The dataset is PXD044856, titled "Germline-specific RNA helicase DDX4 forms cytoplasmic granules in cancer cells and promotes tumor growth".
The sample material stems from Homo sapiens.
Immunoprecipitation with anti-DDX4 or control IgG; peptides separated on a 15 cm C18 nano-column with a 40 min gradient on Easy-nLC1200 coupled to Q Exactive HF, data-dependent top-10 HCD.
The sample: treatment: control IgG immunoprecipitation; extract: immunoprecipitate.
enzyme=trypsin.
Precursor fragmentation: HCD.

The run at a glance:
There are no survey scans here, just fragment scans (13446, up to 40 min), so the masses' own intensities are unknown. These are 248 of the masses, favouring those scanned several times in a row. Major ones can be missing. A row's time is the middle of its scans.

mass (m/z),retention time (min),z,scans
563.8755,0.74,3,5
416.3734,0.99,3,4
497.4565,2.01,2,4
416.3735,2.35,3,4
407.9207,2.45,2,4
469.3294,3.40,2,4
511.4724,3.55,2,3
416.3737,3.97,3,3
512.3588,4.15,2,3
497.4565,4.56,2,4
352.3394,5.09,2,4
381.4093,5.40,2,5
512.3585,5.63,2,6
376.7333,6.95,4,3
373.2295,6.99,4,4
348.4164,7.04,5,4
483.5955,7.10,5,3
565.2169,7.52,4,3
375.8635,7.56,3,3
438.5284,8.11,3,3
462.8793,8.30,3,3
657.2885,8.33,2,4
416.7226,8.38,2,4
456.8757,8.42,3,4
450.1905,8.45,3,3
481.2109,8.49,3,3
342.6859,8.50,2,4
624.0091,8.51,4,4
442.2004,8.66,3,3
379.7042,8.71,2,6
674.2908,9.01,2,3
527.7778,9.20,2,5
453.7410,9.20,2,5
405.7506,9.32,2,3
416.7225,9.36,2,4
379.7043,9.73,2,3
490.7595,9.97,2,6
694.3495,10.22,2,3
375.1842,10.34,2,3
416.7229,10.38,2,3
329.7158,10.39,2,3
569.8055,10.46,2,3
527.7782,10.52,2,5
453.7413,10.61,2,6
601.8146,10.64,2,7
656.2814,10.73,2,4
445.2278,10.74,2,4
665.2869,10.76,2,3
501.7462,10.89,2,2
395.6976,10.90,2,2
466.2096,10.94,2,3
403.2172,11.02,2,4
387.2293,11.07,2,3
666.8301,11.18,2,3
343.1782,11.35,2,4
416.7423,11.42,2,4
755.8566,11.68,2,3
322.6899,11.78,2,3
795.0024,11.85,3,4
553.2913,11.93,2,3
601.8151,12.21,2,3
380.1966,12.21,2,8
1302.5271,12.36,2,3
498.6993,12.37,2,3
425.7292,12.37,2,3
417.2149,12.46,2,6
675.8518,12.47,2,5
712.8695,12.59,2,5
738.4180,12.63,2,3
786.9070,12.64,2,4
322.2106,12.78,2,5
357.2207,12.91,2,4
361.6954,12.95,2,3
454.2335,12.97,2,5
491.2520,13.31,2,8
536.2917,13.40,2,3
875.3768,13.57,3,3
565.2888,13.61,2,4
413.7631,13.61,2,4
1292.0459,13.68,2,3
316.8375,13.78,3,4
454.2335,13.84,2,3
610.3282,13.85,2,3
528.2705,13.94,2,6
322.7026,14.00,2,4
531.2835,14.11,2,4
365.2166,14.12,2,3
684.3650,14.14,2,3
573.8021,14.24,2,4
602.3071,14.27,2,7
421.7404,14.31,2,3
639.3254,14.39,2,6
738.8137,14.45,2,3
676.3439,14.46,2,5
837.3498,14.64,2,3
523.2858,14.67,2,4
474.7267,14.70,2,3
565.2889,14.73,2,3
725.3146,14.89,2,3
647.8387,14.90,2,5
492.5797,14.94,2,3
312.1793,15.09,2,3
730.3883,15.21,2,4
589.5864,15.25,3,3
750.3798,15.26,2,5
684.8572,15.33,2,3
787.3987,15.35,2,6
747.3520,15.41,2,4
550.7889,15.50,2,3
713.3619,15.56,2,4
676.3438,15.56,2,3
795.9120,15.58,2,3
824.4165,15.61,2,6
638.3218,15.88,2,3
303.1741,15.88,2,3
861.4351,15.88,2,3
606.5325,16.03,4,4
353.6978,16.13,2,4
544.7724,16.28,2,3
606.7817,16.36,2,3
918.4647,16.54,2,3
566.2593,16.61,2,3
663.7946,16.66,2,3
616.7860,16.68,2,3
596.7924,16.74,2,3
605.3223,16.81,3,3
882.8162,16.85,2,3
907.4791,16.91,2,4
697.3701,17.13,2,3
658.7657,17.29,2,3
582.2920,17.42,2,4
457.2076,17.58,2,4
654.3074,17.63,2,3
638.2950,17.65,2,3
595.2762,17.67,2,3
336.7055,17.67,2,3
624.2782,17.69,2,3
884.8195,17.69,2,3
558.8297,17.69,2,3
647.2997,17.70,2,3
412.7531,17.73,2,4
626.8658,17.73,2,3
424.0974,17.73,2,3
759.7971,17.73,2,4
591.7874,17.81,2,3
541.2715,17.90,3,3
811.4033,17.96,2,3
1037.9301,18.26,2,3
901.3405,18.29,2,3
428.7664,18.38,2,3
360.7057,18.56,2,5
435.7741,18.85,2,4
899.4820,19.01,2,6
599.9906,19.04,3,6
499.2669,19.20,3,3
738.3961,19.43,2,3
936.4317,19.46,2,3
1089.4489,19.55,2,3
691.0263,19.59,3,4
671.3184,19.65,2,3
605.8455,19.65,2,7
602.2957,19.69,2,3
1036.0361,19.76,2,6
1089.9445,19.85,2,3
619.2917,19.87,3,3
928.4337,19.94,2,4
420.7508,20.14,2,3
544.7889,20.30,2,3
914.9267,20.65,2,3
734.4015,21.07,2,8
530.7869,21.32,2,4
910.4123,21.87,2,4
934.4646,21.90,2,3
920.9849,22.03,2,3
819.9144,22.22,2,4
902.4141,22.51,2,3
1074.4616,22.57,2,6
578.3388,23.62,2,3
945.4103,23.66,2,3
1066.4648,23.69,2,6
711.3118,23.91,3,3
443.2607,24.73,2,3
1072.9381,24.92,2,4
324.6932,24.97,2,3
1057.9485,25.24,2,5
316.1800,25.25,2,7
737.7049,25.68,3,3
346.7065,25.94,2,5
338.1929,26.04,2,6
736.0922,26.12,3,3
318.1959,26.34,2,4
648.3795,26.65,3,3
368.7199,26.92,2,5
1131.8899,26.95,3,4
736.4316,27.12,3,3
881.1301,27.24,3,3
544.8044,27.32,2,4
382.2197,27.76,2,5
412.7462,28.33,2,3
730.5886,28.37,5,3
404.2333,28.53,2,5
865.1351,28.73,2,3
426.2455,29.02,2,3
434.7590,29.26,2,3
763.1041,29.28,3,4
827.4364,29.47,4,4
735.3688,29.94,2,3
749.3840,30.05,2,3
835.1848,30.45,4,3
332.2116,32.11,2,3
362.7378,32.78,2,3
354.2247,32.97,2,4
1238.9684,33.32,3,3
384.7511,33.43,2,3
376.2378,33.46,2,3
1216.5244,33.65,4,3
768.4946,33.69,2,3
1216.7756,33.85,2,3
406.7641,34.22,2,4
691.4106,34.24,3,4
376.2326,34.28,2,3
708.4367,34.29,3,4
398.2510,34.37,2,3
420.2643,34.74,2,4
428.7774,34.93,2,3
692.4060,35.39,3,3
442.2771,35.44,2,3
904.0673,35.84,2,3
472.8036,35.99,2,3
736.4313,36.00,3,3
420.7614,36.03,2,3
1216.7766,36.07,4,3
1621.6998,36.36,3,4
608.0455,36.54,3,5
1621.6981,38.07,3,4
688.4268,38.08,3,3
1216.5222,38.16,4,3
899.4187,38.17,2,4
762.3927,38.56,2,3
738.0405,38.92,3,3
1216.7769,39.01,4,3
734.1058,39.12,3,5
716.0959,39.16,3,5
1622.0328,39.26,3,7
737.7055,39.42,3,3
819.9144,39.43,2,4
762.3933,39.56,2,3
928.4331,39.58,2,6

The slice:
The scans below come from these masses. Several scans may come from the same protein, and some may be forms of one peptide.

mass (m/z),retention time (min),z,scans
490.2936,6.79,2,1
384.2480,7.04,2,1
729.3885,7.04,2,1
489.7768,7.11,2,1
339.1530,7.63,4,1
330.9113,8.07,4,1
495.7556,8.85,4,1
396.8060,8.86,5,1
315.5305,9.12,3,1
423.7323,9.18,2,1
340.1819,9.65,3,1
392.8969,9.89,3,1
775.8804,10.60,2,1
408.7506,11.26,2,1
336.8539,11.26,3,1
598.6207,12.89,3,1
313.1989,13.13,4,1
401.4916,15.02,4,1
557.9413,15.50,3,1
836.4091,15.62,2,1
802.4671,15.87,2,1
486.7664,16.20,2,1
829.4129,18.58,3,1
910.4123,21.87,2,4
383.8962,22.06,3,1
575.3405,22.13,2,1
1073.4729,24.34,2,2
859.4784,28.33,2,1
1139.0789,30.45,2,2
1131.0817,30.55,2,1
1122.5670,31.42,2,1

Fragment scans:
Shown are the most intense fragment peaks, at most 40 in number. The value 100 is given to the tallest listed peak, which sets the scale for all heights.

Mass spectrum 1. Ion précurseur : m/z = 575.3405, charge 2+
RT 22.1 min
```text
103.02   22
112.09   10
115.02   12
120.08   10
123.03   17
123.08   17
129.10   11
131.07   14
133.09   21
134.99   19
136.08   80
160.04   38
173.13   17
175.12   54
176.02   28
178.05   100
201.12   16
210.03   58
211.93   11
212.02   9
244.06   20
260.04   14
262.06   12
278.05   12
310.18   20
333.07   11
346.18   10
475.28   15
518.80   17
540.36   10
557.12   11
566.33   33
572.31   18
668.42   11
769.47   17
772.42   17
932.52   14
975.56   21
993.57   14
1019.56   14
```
Best candidate: LSYTQLLRR (90%)
What each peak is:
  136.08 immonium Y
  175.12 y_1
  566.33 precursor-H2O²⁺
  975.56 b_8
  769.47 y_6-NH3
  173.13 a_2
  518.80 y_8²⁺
  201.12 b_2
  475.28 y_7²⁺
  932.52 y_7-NH3
  1019.56 y_8-NH3
  668.42 y_5-NH3
  346.18 b_3-H2O
  540.36 y_4-NH3
  112.09 immonium R-NH3

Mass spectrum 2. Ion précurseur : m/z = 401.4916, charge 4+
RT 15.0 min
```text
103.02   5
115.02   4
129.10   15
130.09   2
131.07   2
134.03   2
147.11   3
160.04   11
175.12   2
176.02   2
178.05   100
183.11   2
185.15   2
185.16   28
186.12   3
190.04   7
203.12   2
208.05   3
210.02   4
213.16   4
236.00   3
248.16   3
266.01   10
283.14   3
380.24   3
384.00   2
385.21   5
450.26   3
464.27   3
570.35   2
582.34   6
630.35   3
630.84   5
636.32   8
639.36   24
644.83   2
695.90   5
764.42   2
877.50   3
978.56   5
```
Best candidate: LVINGKTLKGETTTK (99%)
What each peak is:
  185.16 a_2
  639.36 y_12²⁺
  129.10 y_1-H2O
  636.32 y_6
  582.34 y_11²⁺
  978.56 y_9
  630.84 y_12-NH3²⁺
  695.90 y_13²⁺
  213.16 b_2
  630.35 y_12-H2O²⁺
  147.11 y_1
  464.27 y_13³⁺
  248.16 y_2
  877.50 y_8
  450.26 y_4
  130.09 y_1-NH3
  764.42 y_7

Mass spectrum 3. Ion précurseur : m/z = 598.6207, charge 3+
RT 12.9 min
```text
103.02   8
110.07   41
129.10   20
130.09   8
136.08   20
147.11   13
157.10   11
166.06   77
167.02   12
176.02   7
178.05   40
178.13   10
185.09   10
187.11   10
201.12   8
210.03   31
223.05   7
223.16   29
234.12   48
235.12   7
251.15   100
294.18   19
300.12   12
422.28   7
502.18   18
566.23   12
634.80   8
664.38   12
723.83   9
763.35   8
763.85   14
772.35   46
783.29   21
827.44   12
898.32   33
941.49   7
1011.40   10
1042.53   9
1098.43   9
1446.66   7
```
Best candidate: IHPSDSDTNYNQKFK (99%)
What each peak is:
  251.15 b_2
  772.35 y_13²⁺
  110.07 immonium H
  223.16 a_2
  136.08 immonium Y
  129.10 y_1-H2O
  294.18 y_2
  502.18 int. PSDSD
  763.85 y_13-NH3²⁺
  147.11 y_1
  300.12 int. PSD
  827.44 y_6
  664.38 y_5
  157.10 int. PS-CO
  185.09 int. PS
  723.83 y_12²⁺
  1042.53 y_8
  763.35 y_13-H2O²⁺
  130.09 y_1-NH3
  941.49 y_7
  422.28 y_3

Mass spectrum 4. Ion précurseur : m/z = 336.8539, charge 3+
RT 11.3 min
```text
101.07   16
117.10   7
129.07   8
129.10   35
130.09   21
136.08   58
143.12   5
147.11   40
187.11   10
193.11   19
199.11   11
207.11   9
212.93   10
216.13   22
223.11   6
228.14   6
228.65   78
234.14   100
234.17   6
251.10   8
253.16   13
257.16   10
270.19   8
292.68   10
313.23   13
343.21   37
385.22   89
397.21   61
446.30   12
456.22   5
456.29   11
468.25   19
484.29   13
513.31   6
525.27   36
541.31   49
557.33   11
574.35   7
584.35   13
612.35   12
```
Best candidate: LRDVGAYSK (99%)
What each peak is:
  234.14 y_2
  385.22 b_3
  397.21 y_3
  136.08 immonium Y
  541.31 b_5
  147.11 y_1
  525.27 y_5
  129.10 y_1-H2O
  216.13 y_2-H2O
  130.09 y_1-NH3
  468.25 y_4
  193.11 b_3²⁺
  101.07 int. GA-CO
  484.29 b_4
  253.16 b_2-NH3
  584.35 a_6
  612.35 b_6
  456.29 a_4
  199.11 y_3²⁺
  129.07 int. GA
  270.19 b_2
  251.10 int. YS
  228.14 int. VGA
  513.31 a_5
  223.11 int. YS-CO

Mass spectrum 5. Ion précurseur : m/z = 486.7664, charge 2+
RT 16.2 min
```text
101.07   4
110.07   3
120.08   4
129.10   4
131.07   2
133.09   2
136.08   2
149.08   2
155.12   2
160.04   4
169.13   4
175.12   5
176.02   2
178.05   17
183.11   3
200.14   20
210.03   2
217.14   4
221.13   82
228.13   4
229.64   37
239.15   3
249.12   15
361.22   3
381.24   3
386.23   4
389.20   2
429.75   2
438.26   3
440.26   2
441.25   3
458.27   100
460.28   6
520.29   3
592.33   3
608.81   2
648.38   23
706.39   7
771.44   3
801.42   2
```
Best candidate: no confident match

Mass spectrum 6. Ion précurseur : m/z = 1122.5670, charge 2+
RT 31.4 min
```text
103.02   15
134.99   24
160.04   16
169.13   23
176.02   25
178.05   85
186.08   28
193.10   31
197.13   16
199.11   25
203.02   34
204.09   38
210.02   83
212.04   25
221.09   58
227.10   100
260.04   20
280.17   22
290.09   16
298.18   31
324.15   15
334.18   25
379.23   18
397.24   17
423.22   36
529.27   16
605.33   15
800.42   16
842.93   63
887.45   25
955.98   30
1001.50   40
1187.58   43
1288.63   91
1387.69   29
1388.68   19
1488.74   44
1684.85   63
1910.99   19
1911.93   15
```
Best candidate: GYLPEPVTVTWNSGTLTN[-17.0265]GVR (70%)
What each peak is:
  227.10 int. PE
  1288.63 y_12
  1684.85 y_16
  842.93 y_16²⁺
  221.09 b_2
  1488.74 y_14
  1187.58 y_11
  1001.50 y_10
  423.22 int. PEPV
  298.18 int. PVT
  193.10 a_2
  955.98 y_18²⁺
  1387.69 y_13
  199.11 int. PE-CO
  887.45 y_9
  334.18 b_3
  169.13 int. PV-CO
  280.17 int. PVT-H2O
  397.24 int. PVTV
  197.13 int. PV
  800.42 y_8
  529.27 y_5
  324.15 int. PEP

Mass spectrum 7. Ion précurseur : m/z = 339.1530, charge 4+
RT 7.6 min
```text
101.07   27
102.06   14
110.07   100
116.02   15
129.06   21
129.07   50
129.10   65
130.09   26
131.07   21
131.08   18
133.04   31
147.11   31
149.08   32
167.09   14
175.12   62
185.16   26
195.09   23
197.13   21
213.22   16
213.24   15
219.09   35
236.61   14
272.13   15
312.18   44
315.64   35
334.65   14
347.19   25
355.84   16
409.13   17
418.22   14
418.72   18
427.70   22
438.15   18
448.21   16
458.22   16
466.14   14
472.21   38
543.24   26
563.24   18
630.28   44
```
Best candidate: QC[+57.0215]GHQISAC[+57.0215]HR (99%)
What each peak is:
  110.07 immonium H
  175.12 y_1
  312.18 y_2
  630.28 y_5
  472.21 y_3
  315.64 y_5²⁺
  133.04 immonium C(cam)
  101.07 a_1
  543.24 y_4
  195.09 int. GH
  427.70 y_7-NH3²⁺
  355.84 y_9³⁺
  272.13 y_4²⁺
  167.09 int. GH-CO
  236.61 y_3²⁺
  334.65 precursor-H2O⁴⁺

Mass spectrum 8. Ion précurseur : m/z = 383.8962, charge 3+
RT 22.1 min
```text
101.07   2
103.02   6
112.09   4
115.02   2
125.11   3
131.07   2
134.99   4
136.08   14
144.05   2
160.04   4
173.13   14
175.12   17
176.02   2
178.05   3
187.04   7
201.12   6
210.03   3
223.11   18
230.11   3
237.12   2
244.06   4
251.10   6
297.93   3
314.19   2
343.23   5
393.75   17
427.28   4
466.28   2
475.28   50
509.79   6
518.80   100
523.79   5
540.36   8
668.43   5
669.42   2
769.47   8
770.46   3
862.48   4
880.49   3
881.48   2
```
The same neutral mass as scan 1, at another charge and at about the same time. The peaks in common include scan 1's b_2, y_1, y_7²⁺ and y_8²⁺.
Best candidate: LSYTQLLRR (99%)
What each peak is:
  518.80 y_8²⁺
  475.28 y_7²⁺
  223.11 int. SY-CO
  393.75 y_6²⁺
  175.12 y_1
  136.08 immonium Y
  173.13 a_2
  769.47 y_6-NH3
  540.36 y_4-NH3
  509.79 y_8-H2O²⁺
  251.10 int. SY
  201.12 b_2
  668.43 y_5-NH3
  343.23 y_5²⁺
  112.09 immonium R-NH3
  427.28 y_3-NH3
  230.11 int. TQ
  101.07 immonium Q
  466.28 y_7-H2O²⁺
  314.19 y_2-NH3

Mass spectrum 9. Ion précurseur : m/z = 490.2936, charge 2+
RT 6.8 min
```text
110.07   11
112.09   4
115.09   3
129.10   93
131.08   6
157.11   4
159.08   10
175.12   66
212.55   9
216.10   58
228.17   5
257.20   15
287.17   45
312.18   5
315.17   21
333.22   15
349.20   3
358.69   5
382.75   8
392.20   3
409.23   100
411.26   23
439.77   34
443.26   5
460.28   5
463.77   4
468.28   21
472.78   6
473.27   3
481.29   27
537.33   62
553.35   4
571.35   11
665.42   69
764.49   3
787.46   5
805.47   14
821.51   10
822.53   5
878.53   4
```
Best candidate: TIRISPHR (60%)
What each peak is:
  409.23 y_3
  175.12 y_1
  439.77 y_7²⁺
  481.29 precursor-H2O²⁺
  805.47 b_7
  571.35 b_5
  110.07 immonium H
  312.18 y_2
  787.46 b_7-H2O
  553.35 b_5-H2O
  112.09 immonium R-NH3
  878.53 y_7
  157.11 y_1-H2O
  392.20 y_3-NH3

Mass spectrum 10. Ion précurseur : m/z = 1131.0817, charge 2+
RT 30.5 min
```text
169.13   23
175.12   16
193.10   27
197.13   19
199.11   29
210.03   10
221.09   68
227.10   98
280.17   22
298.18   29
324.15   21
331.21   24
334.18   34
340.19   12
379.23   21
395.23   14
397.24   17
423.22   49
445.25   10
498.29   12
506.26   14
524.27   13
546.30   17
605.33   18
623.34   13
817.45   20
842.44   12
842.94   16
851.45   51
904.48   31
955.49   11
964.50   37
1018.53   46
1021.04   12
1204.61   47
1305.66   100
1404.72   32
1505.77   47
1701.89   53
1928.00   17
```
Best candidate: GYLPEPVTVTWNSGTLTNGVR (99%)
What each peak is:
  1305.66 y_12
  227.10 int. PE
  221.09 b_2
  1701.89 y_16
  851.45 y_16²⁺
  423.22 int. PEPV
  1204.61 y_11
  1505.77 y_14
  1018.53 y_10
  964.50 y_18²⁺
  334.18 b_3
  1404.72 y_13
  904.48 y_9
  298.18 int. PVT
  199.11 int. PE-CO
  193.10 a_2
  331.21 y_3
  169.13 int. PV-CO
  280.17 int. PVT-H2O
  324.15 int. PEP
  817.45 y_8
  197.13 int. PV
  397.24 int. PVTV
  546.30 y_5
  1928.00 y_18
  842.94 y_16-NH3²⁺
  175.12 y_1
  524.27 int. PEPVT
  623.34 int. PEPVTV
  1021.04 y_19²⁺
  498.29 int. PVTVT
  340.19 int. LPE
  842.44 y_16-H2O²⁺
  955.49 y_18-H2O²⁺
  445.25 y_4

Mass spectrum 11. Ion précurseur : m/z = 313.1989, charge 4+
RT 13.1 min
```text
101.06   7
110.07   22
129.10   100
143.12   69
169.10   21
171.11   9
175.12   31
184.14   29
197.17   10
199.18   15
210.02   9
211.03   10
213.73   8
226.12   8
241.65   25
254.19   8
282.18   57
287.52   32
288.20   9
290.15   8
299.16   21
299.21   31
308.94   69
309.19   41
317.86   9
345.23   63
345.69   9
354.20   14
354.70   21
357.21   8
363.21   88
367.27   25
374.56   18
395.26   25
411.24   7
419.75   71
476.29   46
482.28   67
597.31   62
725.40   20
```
Best candidate: KGLILKDHGIR (99%)
What each peak is:
  363.21 y_6²⁺
  419.75 y_7²⁺
  308.94 precursor-NH3⁴⁺
  143.12 int. GL-CO
  482.28 y_4
  345.23 y_3
  597.31 y_5
  282.18 b_3-NH3
  476.29 y_8²⁺
  309.19 precursor-NH3⁴⁺ 13C
  175.12 y_1
  299.21 b_3
  395.26 b_4-NH3
  241.65 y_4²⁺
  110.07 immonium H
  169.10 b_2-NH3
  354.70 y_6-NH3²⁺
  299.16 y_5²⁺
  725.40 y_6
  374.56 y_10³⁺
  354.20 y_6-H2O²⁺
  288.20 y_2
  317.86 y_8³⁺
  171.11 int. GL
  254.19 b_5-H2O²⁺
  357.21 int. LKD
  290.15 y_5-H2O²⁺

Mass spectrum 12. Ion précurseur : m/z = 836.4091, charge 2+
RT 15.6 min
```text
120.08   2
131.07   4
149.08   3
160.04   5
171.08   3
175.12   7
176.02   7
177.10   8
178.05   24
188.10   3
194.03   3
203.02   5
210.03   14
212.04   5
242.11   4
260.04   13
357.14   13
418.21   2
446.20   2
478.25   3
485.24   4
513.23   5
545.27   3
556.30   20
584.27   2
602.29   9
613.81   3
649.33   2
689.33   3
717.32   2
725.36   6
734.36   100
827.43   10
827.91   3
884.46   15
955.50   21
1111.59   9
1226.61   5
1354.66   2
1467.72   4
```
Best candidate: GFP[+15.9949]GADGVAGPKGP[+15.9949]AGER (75%)
What each peak is:
  734.36 y_16²⁺
  955.50 y_10
  556.30 y_12²⁺
  884.46 y_9
  357.14 int. P[+15.9949]GAD
  827.43 y_8
  602.29 y_6
  1111.59 y_12
  177.10 a_2
  175.12 y_1
  725.36 y_16-H2O²⁺
  1226.61 y_13
  513.23 int. P[+15.9949]GADGV
  242.11 int. P[+15.9949]GA
  1467.72 y_16
  545.27 y_5
  613.81 y_13²⁺
  478.25 y_10²⁺
  689.33 a_8
  171.08 int. P[+15.9949]G
  120.08 immonium F
  717.32 b_8
  1354.66 y_15
  446.20 b_5
  418.21 a_5
  649.33 y_14²⁺

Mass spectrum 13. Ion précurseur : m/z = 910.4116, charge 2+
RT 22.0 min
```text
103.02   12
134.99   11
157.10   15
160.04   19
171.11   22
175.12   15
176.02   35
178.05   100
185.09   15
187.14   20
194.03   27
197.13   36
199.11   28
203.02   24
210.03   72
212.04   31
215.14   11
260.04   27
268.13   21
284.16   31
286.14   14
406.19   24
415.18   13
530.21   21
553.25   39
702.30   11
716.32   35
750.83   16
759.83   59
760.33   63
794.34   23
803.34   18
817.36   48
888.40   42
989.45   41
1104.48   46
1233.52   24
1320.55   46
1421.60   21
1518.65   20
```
Best candidate: LSTPTSEDSAVYYC[+57.0215]AR (75%); LTSPTSEDSAVYYC[+57.0215]AR (25%)
Two adjacent residues could be the other way round.
What each peak is (top candidate):
  760.33 y_13²⁺ 13C
  759.83 y_13²⁺
  1104.48 y_9
  1320.55 y_11
  989.45 b_10
  284.16 b_3-H2O
  406.19 y_3
  1233.52 y_10
  530.21 int. PTSED
  1421.60 y_12
  268.13 int. STP-H2O
  1518.65 y_13
  750.83 y_13-H2O²⁺
  175.12 y_1
  286.14 int. STP
  415.18 int. PTSE
  702.30 y_12-H2O²⁺

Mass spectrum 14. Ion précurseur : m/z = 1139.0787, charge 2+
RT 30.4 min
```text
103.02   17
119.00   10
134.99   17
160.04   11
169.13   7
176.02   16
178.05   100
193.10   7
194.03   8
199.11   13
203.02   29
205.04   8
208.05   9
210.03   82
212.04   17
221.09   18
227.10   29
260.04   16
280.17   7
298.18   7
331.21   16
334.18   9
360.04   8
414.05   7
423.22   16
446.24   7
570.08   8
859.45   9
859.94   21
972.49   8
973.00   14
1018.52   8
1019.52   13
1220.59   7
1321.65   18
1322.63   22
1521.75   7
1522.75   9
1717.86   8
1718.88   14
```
Best candidate: GYLPEPVTVTW[+15.9949]NSGTLTNGVR (40%)
What each peak is:
  1321.65 y_12
  221.09 b_2
  331.21 y_3
  973.00 y_18²⁺ 13C
  1522.75 y_14 13C
  334.18 b_3
  859.45 y_16²⁺
  1018.52 y_10
  972.49 y_18²⁺
  1717.86 y_16
  193.10 a_2
  1521.75 y_14
  1220.59 y_11

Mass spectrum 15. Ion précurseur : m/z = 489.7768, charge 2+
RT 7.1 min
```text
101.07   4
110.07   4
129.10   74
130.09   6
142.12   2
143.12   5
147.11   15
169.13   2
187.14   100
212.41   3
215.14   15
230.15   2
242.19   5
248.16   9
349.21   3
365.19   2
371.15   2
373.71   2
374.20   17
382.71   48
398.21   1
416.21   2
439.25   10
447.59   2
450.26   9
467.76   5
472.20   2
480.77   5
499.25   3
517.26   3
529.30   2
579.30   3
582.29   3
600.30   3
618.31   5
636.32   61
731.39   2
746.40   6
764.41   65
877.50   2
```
Against scan 2, the neutral mass is about 624.40 Da lighter. Shared peaks include that scan's y_1, y_2, y_4, y_6, y_7 and y_8.
Best candidate: TLKGETTTK (99%)
What each peak is:
  187.14 a_2
  129.10 y_1-H2O
  764.41 y_7
  636.32 y_6
  382.71 y_7²⁺
  374.20 y_7-NH3²⁺
  215.14 b_2
  147.11 y_1
  439.25 y_8²⁺
  248.16 y_2
  450.26 y_4
  130.09 y_1-NH3
  746.40 y_7-H2O
  480.77 precursor-H2O²⁺
  618.31 y_6-H2O
  242.19 int. LK
  579.30 y_5
  349.21 y_3
  373.71 y_7-H2O²⁺
  731.39 b_7
  230.15 y_2-H2O
  877.50 y_8
  529.30 b_5
  416.21 int. KGET

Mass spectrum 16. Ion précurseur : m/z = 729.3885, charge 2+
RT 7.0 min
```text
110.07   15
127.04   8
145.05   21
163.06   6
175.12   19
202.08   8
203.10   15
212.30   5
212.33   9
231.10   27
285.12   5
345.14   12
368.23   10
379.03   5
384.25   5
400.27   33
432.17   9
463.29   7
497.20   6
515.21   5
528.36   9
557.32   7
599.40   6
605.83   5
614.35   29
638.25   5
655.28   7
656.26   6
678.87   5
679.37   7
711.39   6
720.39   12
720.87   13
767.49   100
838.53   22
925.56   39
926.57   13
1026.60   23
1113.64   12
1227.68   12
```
Best candidate: TENSTSAPAAKPKR (99%)
What each peak is:
  767.49 y_7
  925.56 y_9
  400.27 y_3
  614.35 y_12²⁺
  231.10 b_2
  1026.60 y_10
  838.53 y_8
  175.12 y_1
  203.10 a_2
  720.87 precursor-NH3²⁺
  1113.64 y_11
  1227.68 y_12
  345.14 b_3
  720.39 precursor-H2O²⁺
  368.23 int. PAAK
  528.36 y_4
  432.17 b_4
  202.08 int. NS
  679.37 y_13²⁺ 13C
  463.29 y_9²⁺
  557.32 y_11²⁺
  599.40 y_5
  384.25 y_7²⁺
  605.83 y_12-NH3²⁺
  515.21 b_5-H2O
  678.87 y_13²⁺

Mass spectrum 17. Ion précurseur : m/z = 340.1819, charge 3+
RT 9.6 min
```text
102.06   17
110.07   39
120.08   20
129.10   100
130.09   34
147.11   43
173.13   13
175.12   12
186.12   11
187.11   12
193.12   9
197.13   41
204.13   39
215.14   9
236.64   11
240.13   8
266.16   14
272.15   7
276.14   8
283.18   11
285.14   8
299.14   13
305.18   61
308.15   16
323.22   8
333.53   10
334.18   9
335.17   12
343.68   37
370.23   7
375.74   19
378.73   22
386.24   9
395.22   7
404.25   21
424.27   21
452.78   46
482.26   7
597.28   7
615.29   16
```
Best candidate: HKFSDVTGK (99%)
What each peak is:
  129.10 y_1-H2O
  305.18 y_3
  147.11 y_1
  110.07 immonium H
  204.13 y_2
  130.09 y_1-NH3
  404.25 y_4
  120.08 immonium F
  308.15 b_5²⁺
  615.29 b_5
  266.16 b_2
  299.14 b_5-H2O²⁺
  187.11 y_2-NH3
  186.12 y_2-H2O
  334.18 precursor-H2O³⁺
  386.24 y_4-H2O
  597.28 b_5-H2O
  482.26 b_4-H2O
  395.22 b_3-H2O

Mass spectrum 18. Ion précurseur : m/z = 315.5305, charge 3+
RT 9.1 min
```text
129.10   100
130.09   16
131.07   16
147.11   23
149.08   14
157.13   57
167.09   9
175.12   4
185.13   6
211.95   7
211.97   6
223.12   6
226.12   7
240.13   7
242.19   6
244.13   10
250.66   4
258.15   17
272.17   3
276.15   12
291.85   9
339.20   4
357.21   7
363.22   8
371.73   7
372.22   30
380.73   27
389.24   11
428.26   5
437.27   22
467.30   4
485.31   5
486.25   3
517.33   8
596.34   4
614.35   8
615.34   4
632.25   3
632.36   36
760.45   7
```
Best candidate: AIKDKIEK (50%); ALKDKIEK (50%)
Mass alone cannot separate the I and L versions.
What each peak is (top candidate):
  129.10 y_1-H2O
  157.13 a_2
  632.36 y_5
  372.22 y_6-NH3²⁺
  380.73 y_6²⁺
  147.11 y_1
  437.27 y_7²⁺
  258.15 y_2-H2O
  130.09 y_1-NH3
  276.15 y_2
  389.24 y_3
  244.13 int. KD
  291.85 y_7³⁺
  517.33 y_4
  614.35 y_5-H2O
  357.21 int. IKD
  760.45 y_6
  371.73 y_6-H2O²⁺
  185.13 b_2
  242.19 int. IK
  428.26 b_4
  485.31 int. IKDK
  615.34 y_5-NH3
  250.66 y_4-NH3²⁺

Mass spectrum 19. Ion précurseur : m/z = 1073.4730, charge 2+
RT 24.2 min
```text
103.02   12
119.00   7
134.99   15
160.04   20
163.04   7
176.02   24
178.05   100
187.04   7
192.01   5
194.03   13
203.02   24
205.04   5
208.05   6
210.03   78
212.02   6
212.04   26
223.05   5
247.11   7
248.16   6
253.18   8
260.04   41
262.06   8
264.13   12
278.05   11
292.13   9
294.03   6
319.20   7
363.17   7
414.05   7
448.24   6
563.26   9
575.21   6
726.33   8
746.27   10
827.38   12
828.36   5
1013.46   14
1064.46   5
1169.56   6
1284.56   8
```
Best candidate: unidentified

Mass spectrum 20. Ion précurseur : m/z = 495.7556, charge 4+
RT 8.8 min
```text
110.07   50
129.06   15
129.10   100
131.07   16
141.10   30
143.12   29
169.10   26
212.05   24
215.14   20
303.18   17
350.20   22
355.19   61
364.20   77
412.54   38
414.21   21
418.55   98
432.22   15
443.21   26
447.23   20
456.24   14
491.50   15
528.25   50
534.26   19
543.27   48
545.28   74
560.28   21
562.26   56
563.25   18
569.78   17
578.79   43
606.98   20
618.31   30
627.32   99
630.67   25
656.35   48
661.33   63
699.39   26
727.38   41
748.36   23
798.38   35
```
Best candidate: RQEGGKAPASSLHTQEAGR (99%)
What each peak is:
  627.32 y_12²⁺
  418.55 y_12³⁺
  364.20 b_7²⁺
  661.33 y_6
  355.19 b_7-H2O²⁺
  528.25 b_5
  110.07 immonium H
  543.27 y_10²⁺
  656.35 b_6
  578.79 y_11²⁺
  727.38 b_7
  798.38 y_7
  618.31 y_12-H2O²⁺
  141.10 int. AP-CO
  169.10 int. AP
  699.39 a_7
  414.21 b_3
  560.28 y_5
  447.23 y_8-H2O²⁺
  534.26 y_10-H2O²⁺
  569.78 y_11-H2O²⁺
  303.18 y_3
  491.50 precursor-NH3⁴⁺
  432.22 y_4
  456.24 y_8²⁺

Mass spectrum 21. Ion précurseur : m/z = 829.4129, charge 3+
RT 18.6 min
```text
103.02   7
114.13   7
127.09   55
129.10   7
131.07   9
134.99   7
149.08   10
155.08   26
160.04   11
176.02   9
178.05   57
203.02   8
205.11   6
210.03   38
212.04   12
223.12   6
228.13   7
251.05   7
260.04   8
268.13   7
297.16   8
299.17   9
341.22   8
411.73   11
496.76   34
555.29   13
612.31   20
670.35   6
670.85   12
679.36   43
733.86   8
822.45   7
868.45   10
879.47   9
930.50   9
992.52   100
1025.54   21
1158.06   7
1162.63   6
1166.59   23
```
Best candidate: no peptide assigned

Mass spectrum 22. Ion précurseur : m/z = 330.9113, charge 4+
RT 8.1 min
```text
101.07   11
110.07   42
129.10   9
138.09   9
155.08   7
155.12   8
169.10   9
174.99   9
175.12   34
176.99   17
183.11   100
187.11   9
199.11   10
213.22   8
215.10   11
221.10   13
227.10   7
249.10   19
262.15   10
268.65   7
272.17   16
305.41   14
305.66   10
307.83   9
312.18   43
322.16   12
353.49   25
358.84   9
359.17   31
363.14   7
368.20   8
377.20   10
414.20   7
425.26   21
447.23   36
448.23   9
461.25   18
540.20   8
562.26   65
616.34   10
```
Best candidate: EVQHNC[+57.0215]QLHR (99%)
What each peak is:
  312.18 y_2
  110.07 immonium H
  175.12 y_1
  425.26 y_3
  322.16 y_7³⁺
  101.07 immonium Q
  540.20 int. QHNC[+57.0215]
  414.20 y_6²⁺
  268.65 y_4-NH3²⁺

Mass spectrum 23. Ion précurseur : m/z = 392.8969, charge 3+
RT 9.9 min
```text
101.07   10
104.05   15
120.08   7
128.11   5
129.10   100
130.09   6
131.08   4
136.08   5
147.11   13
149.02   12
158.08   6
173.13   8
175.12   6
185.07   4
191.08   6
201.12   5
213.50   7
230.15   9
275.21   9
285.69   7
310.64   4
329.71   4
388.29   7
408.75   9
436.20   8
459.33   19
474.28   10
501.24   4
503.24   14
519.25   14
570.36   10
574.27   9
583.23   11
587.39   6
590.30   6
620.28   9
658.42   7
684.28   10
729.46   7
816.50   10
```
Best candidate: TKMSAAQALKK (99%)
What each peak is:
  129.10 y_1-H2O
  459.33 y_4
  104.05 immonium M
  147.11 y_1
  816.50 y_8
  570.36 y_5-NH3
  474.28 y_9²⁺
  101.07 immonium Q
  275.21 y_2
  230.15 b_2
  408.75 y_8²⁺
  729.46 y_7
  388.29 y_3
  285.69 y_5-NH3²⁺
  658.42 y_6
  590.30 b_6
  130.09 y_1-NH3
  587.39 y_5
  501.24 b_5-H2O
  329.71 y_6²⁺

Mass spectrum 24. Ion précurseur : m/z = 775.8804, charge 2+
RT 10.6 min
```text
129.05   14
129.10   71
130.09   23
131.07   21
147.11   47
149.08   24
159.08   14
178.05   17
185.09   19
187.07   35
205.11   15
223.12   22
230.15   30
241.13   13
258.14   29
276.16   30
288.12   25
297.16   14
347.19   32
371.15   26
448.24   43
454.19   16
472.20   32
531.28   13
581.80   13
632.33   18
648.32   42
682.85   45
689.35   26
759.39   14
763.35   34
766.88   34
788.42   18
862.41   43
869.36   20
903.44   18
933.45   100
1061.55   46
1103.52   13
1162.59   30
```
Best candidate: GETTTKAVDAETAEK (99%)
What each peak is:
  933.45 y_9
  129.10 y_1-H2O
  147.11 y_1
  1061.55 y_10
  682.85 y_13²⁺
  862.41 y_8
  448.24 y_4
  648.32 y_6
  187.07 b_2
  763.35 y_7
  766.88 precursor-H2O²⁺
  472.20 b_5-H2O
  347.19 y_3
  230.15 int. TK
  276.16 y_2
  1162.59 y_11
  258.14 y_2-H2O
  371.15 b_4-H2O
  689.35 b_7
  288.12 b_3
  130.09 y_1-NH3
  788.42 b_8
  903.44 b_9
  632.33 y_12²⁺
  159.08 a_2
  1103.52 b_11
  581.80 y_11²⁺
  531.28 y_10²⁺

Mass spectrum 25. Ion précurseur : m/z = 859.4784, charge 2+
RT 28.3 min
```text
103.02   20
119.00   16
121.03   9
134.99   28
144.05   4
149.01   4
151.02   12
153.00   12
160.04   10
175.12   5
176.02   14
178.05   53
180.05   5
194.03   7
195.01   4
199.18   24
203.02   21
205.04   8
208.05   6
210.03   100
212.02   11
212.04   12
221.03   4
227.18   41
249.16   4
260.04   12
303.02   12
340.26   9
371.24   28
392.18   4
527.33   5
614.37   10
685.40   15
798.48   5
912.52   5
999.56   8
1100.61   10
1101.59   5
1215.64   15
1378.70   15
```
Best candidate: LLIYDTSNLASGVPVR (99%)
What each peak is:
  227.18 b_2
  371.24 y_3
  199.18 a_2
  685.40 y_7
  1378.70 y_13
  1215.64 y_12
  1100.61 y_11
  614.37 y_6
  340.26 b_3
  999.56 y_10
  912.52 y_9
  527.33 y_5
  175.12 y_1
  798.48 y_8
  392.18 int. IYD

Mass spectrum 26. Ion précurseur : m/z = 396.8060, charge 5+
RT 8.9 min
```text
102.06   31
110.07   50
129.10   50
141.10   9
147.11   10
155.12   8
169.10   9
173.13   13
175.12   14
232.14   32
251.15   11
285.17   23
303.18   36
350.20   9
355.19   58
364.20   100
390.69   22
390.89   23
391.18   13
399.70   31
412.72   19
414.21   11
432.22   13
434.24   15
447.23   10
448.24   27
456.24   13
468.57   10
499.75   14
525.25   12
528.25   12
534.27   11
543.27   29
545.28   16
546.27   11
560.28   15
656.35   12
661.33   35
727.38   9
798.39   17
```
Same neutral mass as scan 20, in a different charge state and at about the same time. Shared peaks include that scan's b_7²⁺, y_3, y_4, y_5, y_6, y_7, y_8²⁺ and y_10²⁺.
Best candidate: RQEGGKAPASSLHTQEAGR (99%)
What each peak is:
  364.20 b_7²⁺
  355.19 b_7-H2O²⁺
  110.07 immonium H
  303.18 y_3
  661.33 y_6
  232.14 y_2
  399.70 y_7²⁺
  102.06 immonium E
  543.27 y_10²⁺
  448.24 b_9²⁺
  285.17 b_2
  390.69 y_7-H2O²⁺
  412.72 b_8²⁺
  798.39 y_7
  560.28 y_5
  175.12 y_1
  499.75 y_9²⁺
  391.18 y_7-NH3²⁺
  456.24 y_8²⁺
  432.22 y_4
  656.35 b_6
  528.25 b_5
  251.15 int. LH
  534.27 y_10-H2O²⁺
  414.21 b_3
  447.23 y_8-H2O²⁺
  141.10 int. AP-CO
  727.38 b_7
  169.10 int. AP

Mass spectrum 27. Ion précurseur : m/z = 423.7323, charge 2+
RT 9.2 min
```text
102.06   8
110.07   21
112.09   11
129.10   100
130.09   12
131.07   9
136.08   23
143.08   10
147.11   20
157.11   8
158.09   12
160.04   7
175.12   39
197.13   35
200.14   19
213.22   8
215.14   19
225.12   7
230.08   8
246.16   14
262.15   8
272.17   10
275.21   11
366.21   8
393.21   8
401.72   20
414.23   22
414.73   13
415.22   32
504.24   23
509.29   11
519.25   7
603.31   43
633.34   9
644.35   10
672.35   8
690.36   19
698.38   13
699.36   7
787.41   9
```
Best candidate: RGPPTYR (95%)
What each peak is:
  175.12 y_1
  415.22 precursor-NH3²⁺
  136.08 immonium Y
  690.36 y_6
  414.73 precursor-H2O²⁺
  158.09 y_1-NH3
  112.09 immonium R-NH3
  509.29 b_5
  644.35 a_6
  633.34 y_5
  672.35 b_6
  157.11 y_1-H2O
  519.25 y_4-NH3

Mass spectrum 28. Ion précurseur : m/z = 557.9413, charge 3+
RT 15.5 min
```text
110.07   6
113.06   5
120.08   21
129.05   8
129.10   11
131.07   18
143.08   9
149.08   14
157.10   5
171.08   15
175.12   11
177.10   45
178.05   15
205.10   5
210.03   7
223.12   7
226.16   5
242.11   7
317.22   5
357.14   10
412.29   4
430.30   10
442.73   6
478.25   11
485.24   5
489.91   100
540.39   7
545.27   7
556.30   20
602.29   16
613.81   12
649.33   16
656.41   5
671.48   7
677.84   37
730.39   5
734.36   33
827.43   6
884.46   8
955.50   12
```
Best candidate: GFP[+15.9949]GADGVAGPKGP[+15.9949]AGER (75%)
What each peak is:
  489.91 y_16³⁺
  177.10 a_2
  677.84 y_15²⁺
  734.36 y_16²⁺
  120.08 immonium F
  556.30 y_12²⁺
  649.33 y_14²⁺
  602.29 y_6
  171.08 int. P[+15.9949]G
  613.81 y_13²⁺
  955.50 y_10
  478.25 y_10²⁺
  175.12 y_1
  129.10 int. GV-CO
  357.14 int. P[+15.9949]GAD
  143.08 int. P[+15.9949]G-CO
  884.46 y_9
  242.11 int. P[+15.9949]GA
  545.27 y_5
  442.73 y_9²⁺
  827.43 y_8
  226.16 int. PK
  205.10 b_2
  157.10 int. GV

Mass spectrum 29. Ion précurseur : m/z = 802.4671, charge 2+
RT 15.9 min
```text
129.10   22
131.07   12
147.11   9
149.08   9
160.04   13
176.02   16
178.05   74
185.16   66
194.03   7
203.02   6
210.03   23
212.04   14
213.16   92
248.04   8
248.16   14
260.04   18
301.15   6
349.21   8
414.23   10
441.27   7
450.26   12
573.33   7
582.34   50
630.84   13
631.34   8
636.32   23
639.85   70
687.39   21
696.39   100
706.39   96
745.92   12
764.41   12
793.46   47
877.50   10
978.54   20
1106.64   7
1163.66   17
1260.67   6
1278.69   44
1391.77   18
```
Best candidate: VLLHWDLLRWPR (65%); VLIPIHEANRDAKK (10%)
More than one peptide fits the precursor and some of the fragments.
What each peak is (top candidate):
  696.39 y_10²⁺
  213.16 b_2
  639.85 y_9²⁺
  185.16 a_2
  793.46 precursor-H2O²⁺
  1278.69 y_9
  687.39 y_10-H2O²⁺
  1391.77 y_10
  630.84 y_9-H2O²⁺
  764.41 b_6
  877.50 b_7
  631.34 y_9-NH3²⁺
  1260.67 y_9-H2O

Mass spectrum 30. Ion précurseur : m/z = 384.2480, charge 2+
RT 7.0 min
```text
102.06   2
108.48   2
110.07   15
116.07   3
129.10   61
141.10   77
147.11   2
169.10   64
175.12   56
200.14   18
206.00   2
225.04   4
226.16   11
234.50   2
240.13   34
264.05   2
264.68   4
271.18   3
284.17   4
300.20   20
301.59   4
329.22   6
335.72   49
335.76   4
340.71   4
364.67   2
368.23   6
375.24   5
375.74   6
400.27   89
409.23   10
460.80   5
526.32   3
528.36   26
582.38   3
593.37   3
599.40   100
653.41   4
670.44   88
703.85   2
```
Against scan 16, this peptide measures about 690.28 Da lighter. Recurring here: that scan's y_1, y_3, y_4 and y_5.
Best candidate: PAAKPKR (98%)
What each peak is:
  599.40 y_5
  400.27 y_3
  670.44 y_6
  141.10 a_2
  169.10 b_2
  175.12 y_1
  335.72 y_6²⁺
  240.13 b_3
  528.36 y_4
  300.20 y_5²⁺
  200.14 int. AK
  226.16 int. KP
  375.74 precursor-NH3²⁺
  368.23 b_4
  375.24 precursor-H2O²⁺
  264.68 y_4²⁺
  653.41 y_6-NH3
  582.38 y_5-NH3
  271.18 int. AAK

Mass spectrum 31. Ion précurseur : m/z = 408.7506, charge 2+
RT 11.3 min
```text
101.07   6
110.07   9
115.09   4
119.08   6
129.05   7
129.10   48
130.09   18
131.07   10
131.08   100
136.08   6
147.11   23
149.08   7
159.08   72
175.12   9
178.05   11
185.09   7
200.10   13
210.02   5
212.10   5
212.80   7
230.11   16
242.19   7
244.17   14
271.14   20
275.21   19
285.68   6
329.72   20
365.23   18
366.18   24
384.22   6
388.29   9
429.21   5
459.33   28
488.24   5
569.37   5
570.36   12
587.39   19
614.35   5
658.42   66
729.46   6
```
Against scan 23, this peptide measures about 360.18 Da lighter. Shared peaks include that scan's y_1, y_2, y_3, y_4, y_5, y_6, y_6²⁺ and y_7. Shifted by that mass: that scan's b_6 to 230.11 (b_3 here).
Best candidate: SAAQALKK (99%)
What each peak is:
  131.08 a_2
  159.08 b_2
  658.42 y_6
  129.10 y_1-H2O
  459.33 y_4
  147.11 y_1
  329.72 y_6²⁺
  271.14 int. AAQ
  587.39 y_5
  275.21 y_2
  130.09 y_1-NH3
  365.23 y_7²⁺
  230.11 b_3
  200.10 int. AQ
  570.36 y_5-NH3
  388.29 y_3
  242.19 int. LK
  384.22 int. AQAL
  729.46 y_7
  101.07 immonium Q
  285.68 y_5-NH3²⁺
  212.10 b_3-H2O
  429.21 b_5

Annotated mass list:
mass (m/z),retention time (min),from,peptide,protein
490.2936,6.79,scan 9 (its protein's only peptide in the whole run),TIRISPHR (uncertain),"DDIAS, if the peptide is right (rests on one peptide)"
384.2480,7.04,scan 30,PAAKPKR,H1-0
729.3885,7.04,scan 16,TENSTSAPAAKPKR,H1-0
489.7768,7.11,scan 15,TLKGETTTK,"spg of Streptococcus sp., a contaminant"
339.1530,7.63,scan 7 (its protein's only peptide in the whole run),QC[+57.0215]GHQISAC[+57.0215]HR,KLKB1 (rests on one peptide)
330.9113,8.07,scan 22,EVQHNC[+57.0215]QLHR,GULP1
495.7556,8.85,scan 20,RQEGGKAPASSLHTQEAGR,SVIL
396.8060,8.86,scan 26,RQEGGKAPASSLHTQEAGR,SVIL
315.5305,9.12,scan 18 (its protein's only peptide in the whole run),AIKDKIEK (I or L uncertain),HSP90B1 (or a close relative) (rests on one peptide)
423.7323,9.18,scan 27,RGPPTYR,LAMA1
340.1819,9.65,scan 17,HKFSDVTGK,MYOF
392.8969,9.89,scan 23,TKMSAAQALKK,PLEC
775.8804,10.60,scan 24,GETTTKAVDAETAEK,"spg of Streptococcus sp., a contaminant"
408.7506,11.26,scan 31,SAAQALKK,PLEC
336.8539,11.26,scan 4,LRDVGAYSK,PLEC
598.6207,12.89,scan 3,IHPSDSDTNYNQKFK,-
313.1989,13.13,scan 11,KGLILKDHGIR,PLEC
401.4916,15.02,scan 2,LVINGKTLKGETTTK,"spg of Streptococcus sp., a contaminant"
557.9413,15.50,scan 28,GFP[+15.9949]GADGVAGPKGP[+15.9949]AGER (uncertain),"COL1A1, if the peptide is right"
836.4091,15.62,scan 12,GFP[+15.9949]GADGVAGPKGP[+15.9949]AGER (uncertain),"COL1A1, if the peptide is right"
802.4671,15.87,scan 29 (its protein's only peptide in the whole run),VLLHWDLLRWPR (uncertain),"ABCA13, if the peptide is right (rests on one peptide)"
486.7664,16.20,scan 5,unassigned,-
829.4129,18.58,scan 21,unassigned,-
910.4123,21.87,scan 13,LSTPTSEDSAVYYC[+57.0215]AR (uncertain),-
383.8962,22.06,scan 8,LSYTQLLRR,PLEC
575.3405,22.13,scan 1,LSYTQLLRR,PLEC
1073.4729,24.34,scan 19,unassigned,-
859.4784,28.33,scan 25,LLIYDTSNLASGVPVR,-
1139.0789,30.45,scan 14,GYLPEPVTVTW[+15.9949]NSGTLTNGVR (only a guess),-
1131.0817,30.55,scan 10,GYLPEPVTVTWNSGTLTNGVR,-
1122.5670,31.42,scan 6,GYLPEPVTVTWNSGTLTN[-17.0265]GVR (uncertain),-

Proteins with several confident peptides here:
- Scans 1, 4, 8, 11, 23 and 31: 5 peptides of Plectin (PLEC, Q15149). These scans cover residues 3992-4000, 4168-4178, 4503-4513 and 4562-4570 of its 4684 residues.
- Scans 2, 15 and 24: 3 peptides of Immunoglobulin G-binding protein G (spg, P06654, Streptococcus sp.), a common contaminant. These scans cover residues 301-324 of its 448 residues.
- Scans 16 and 30: 2 peptides of Histone H1.0 (H1-0, P07305). These scans cover residues 2-15 of its 194 residues.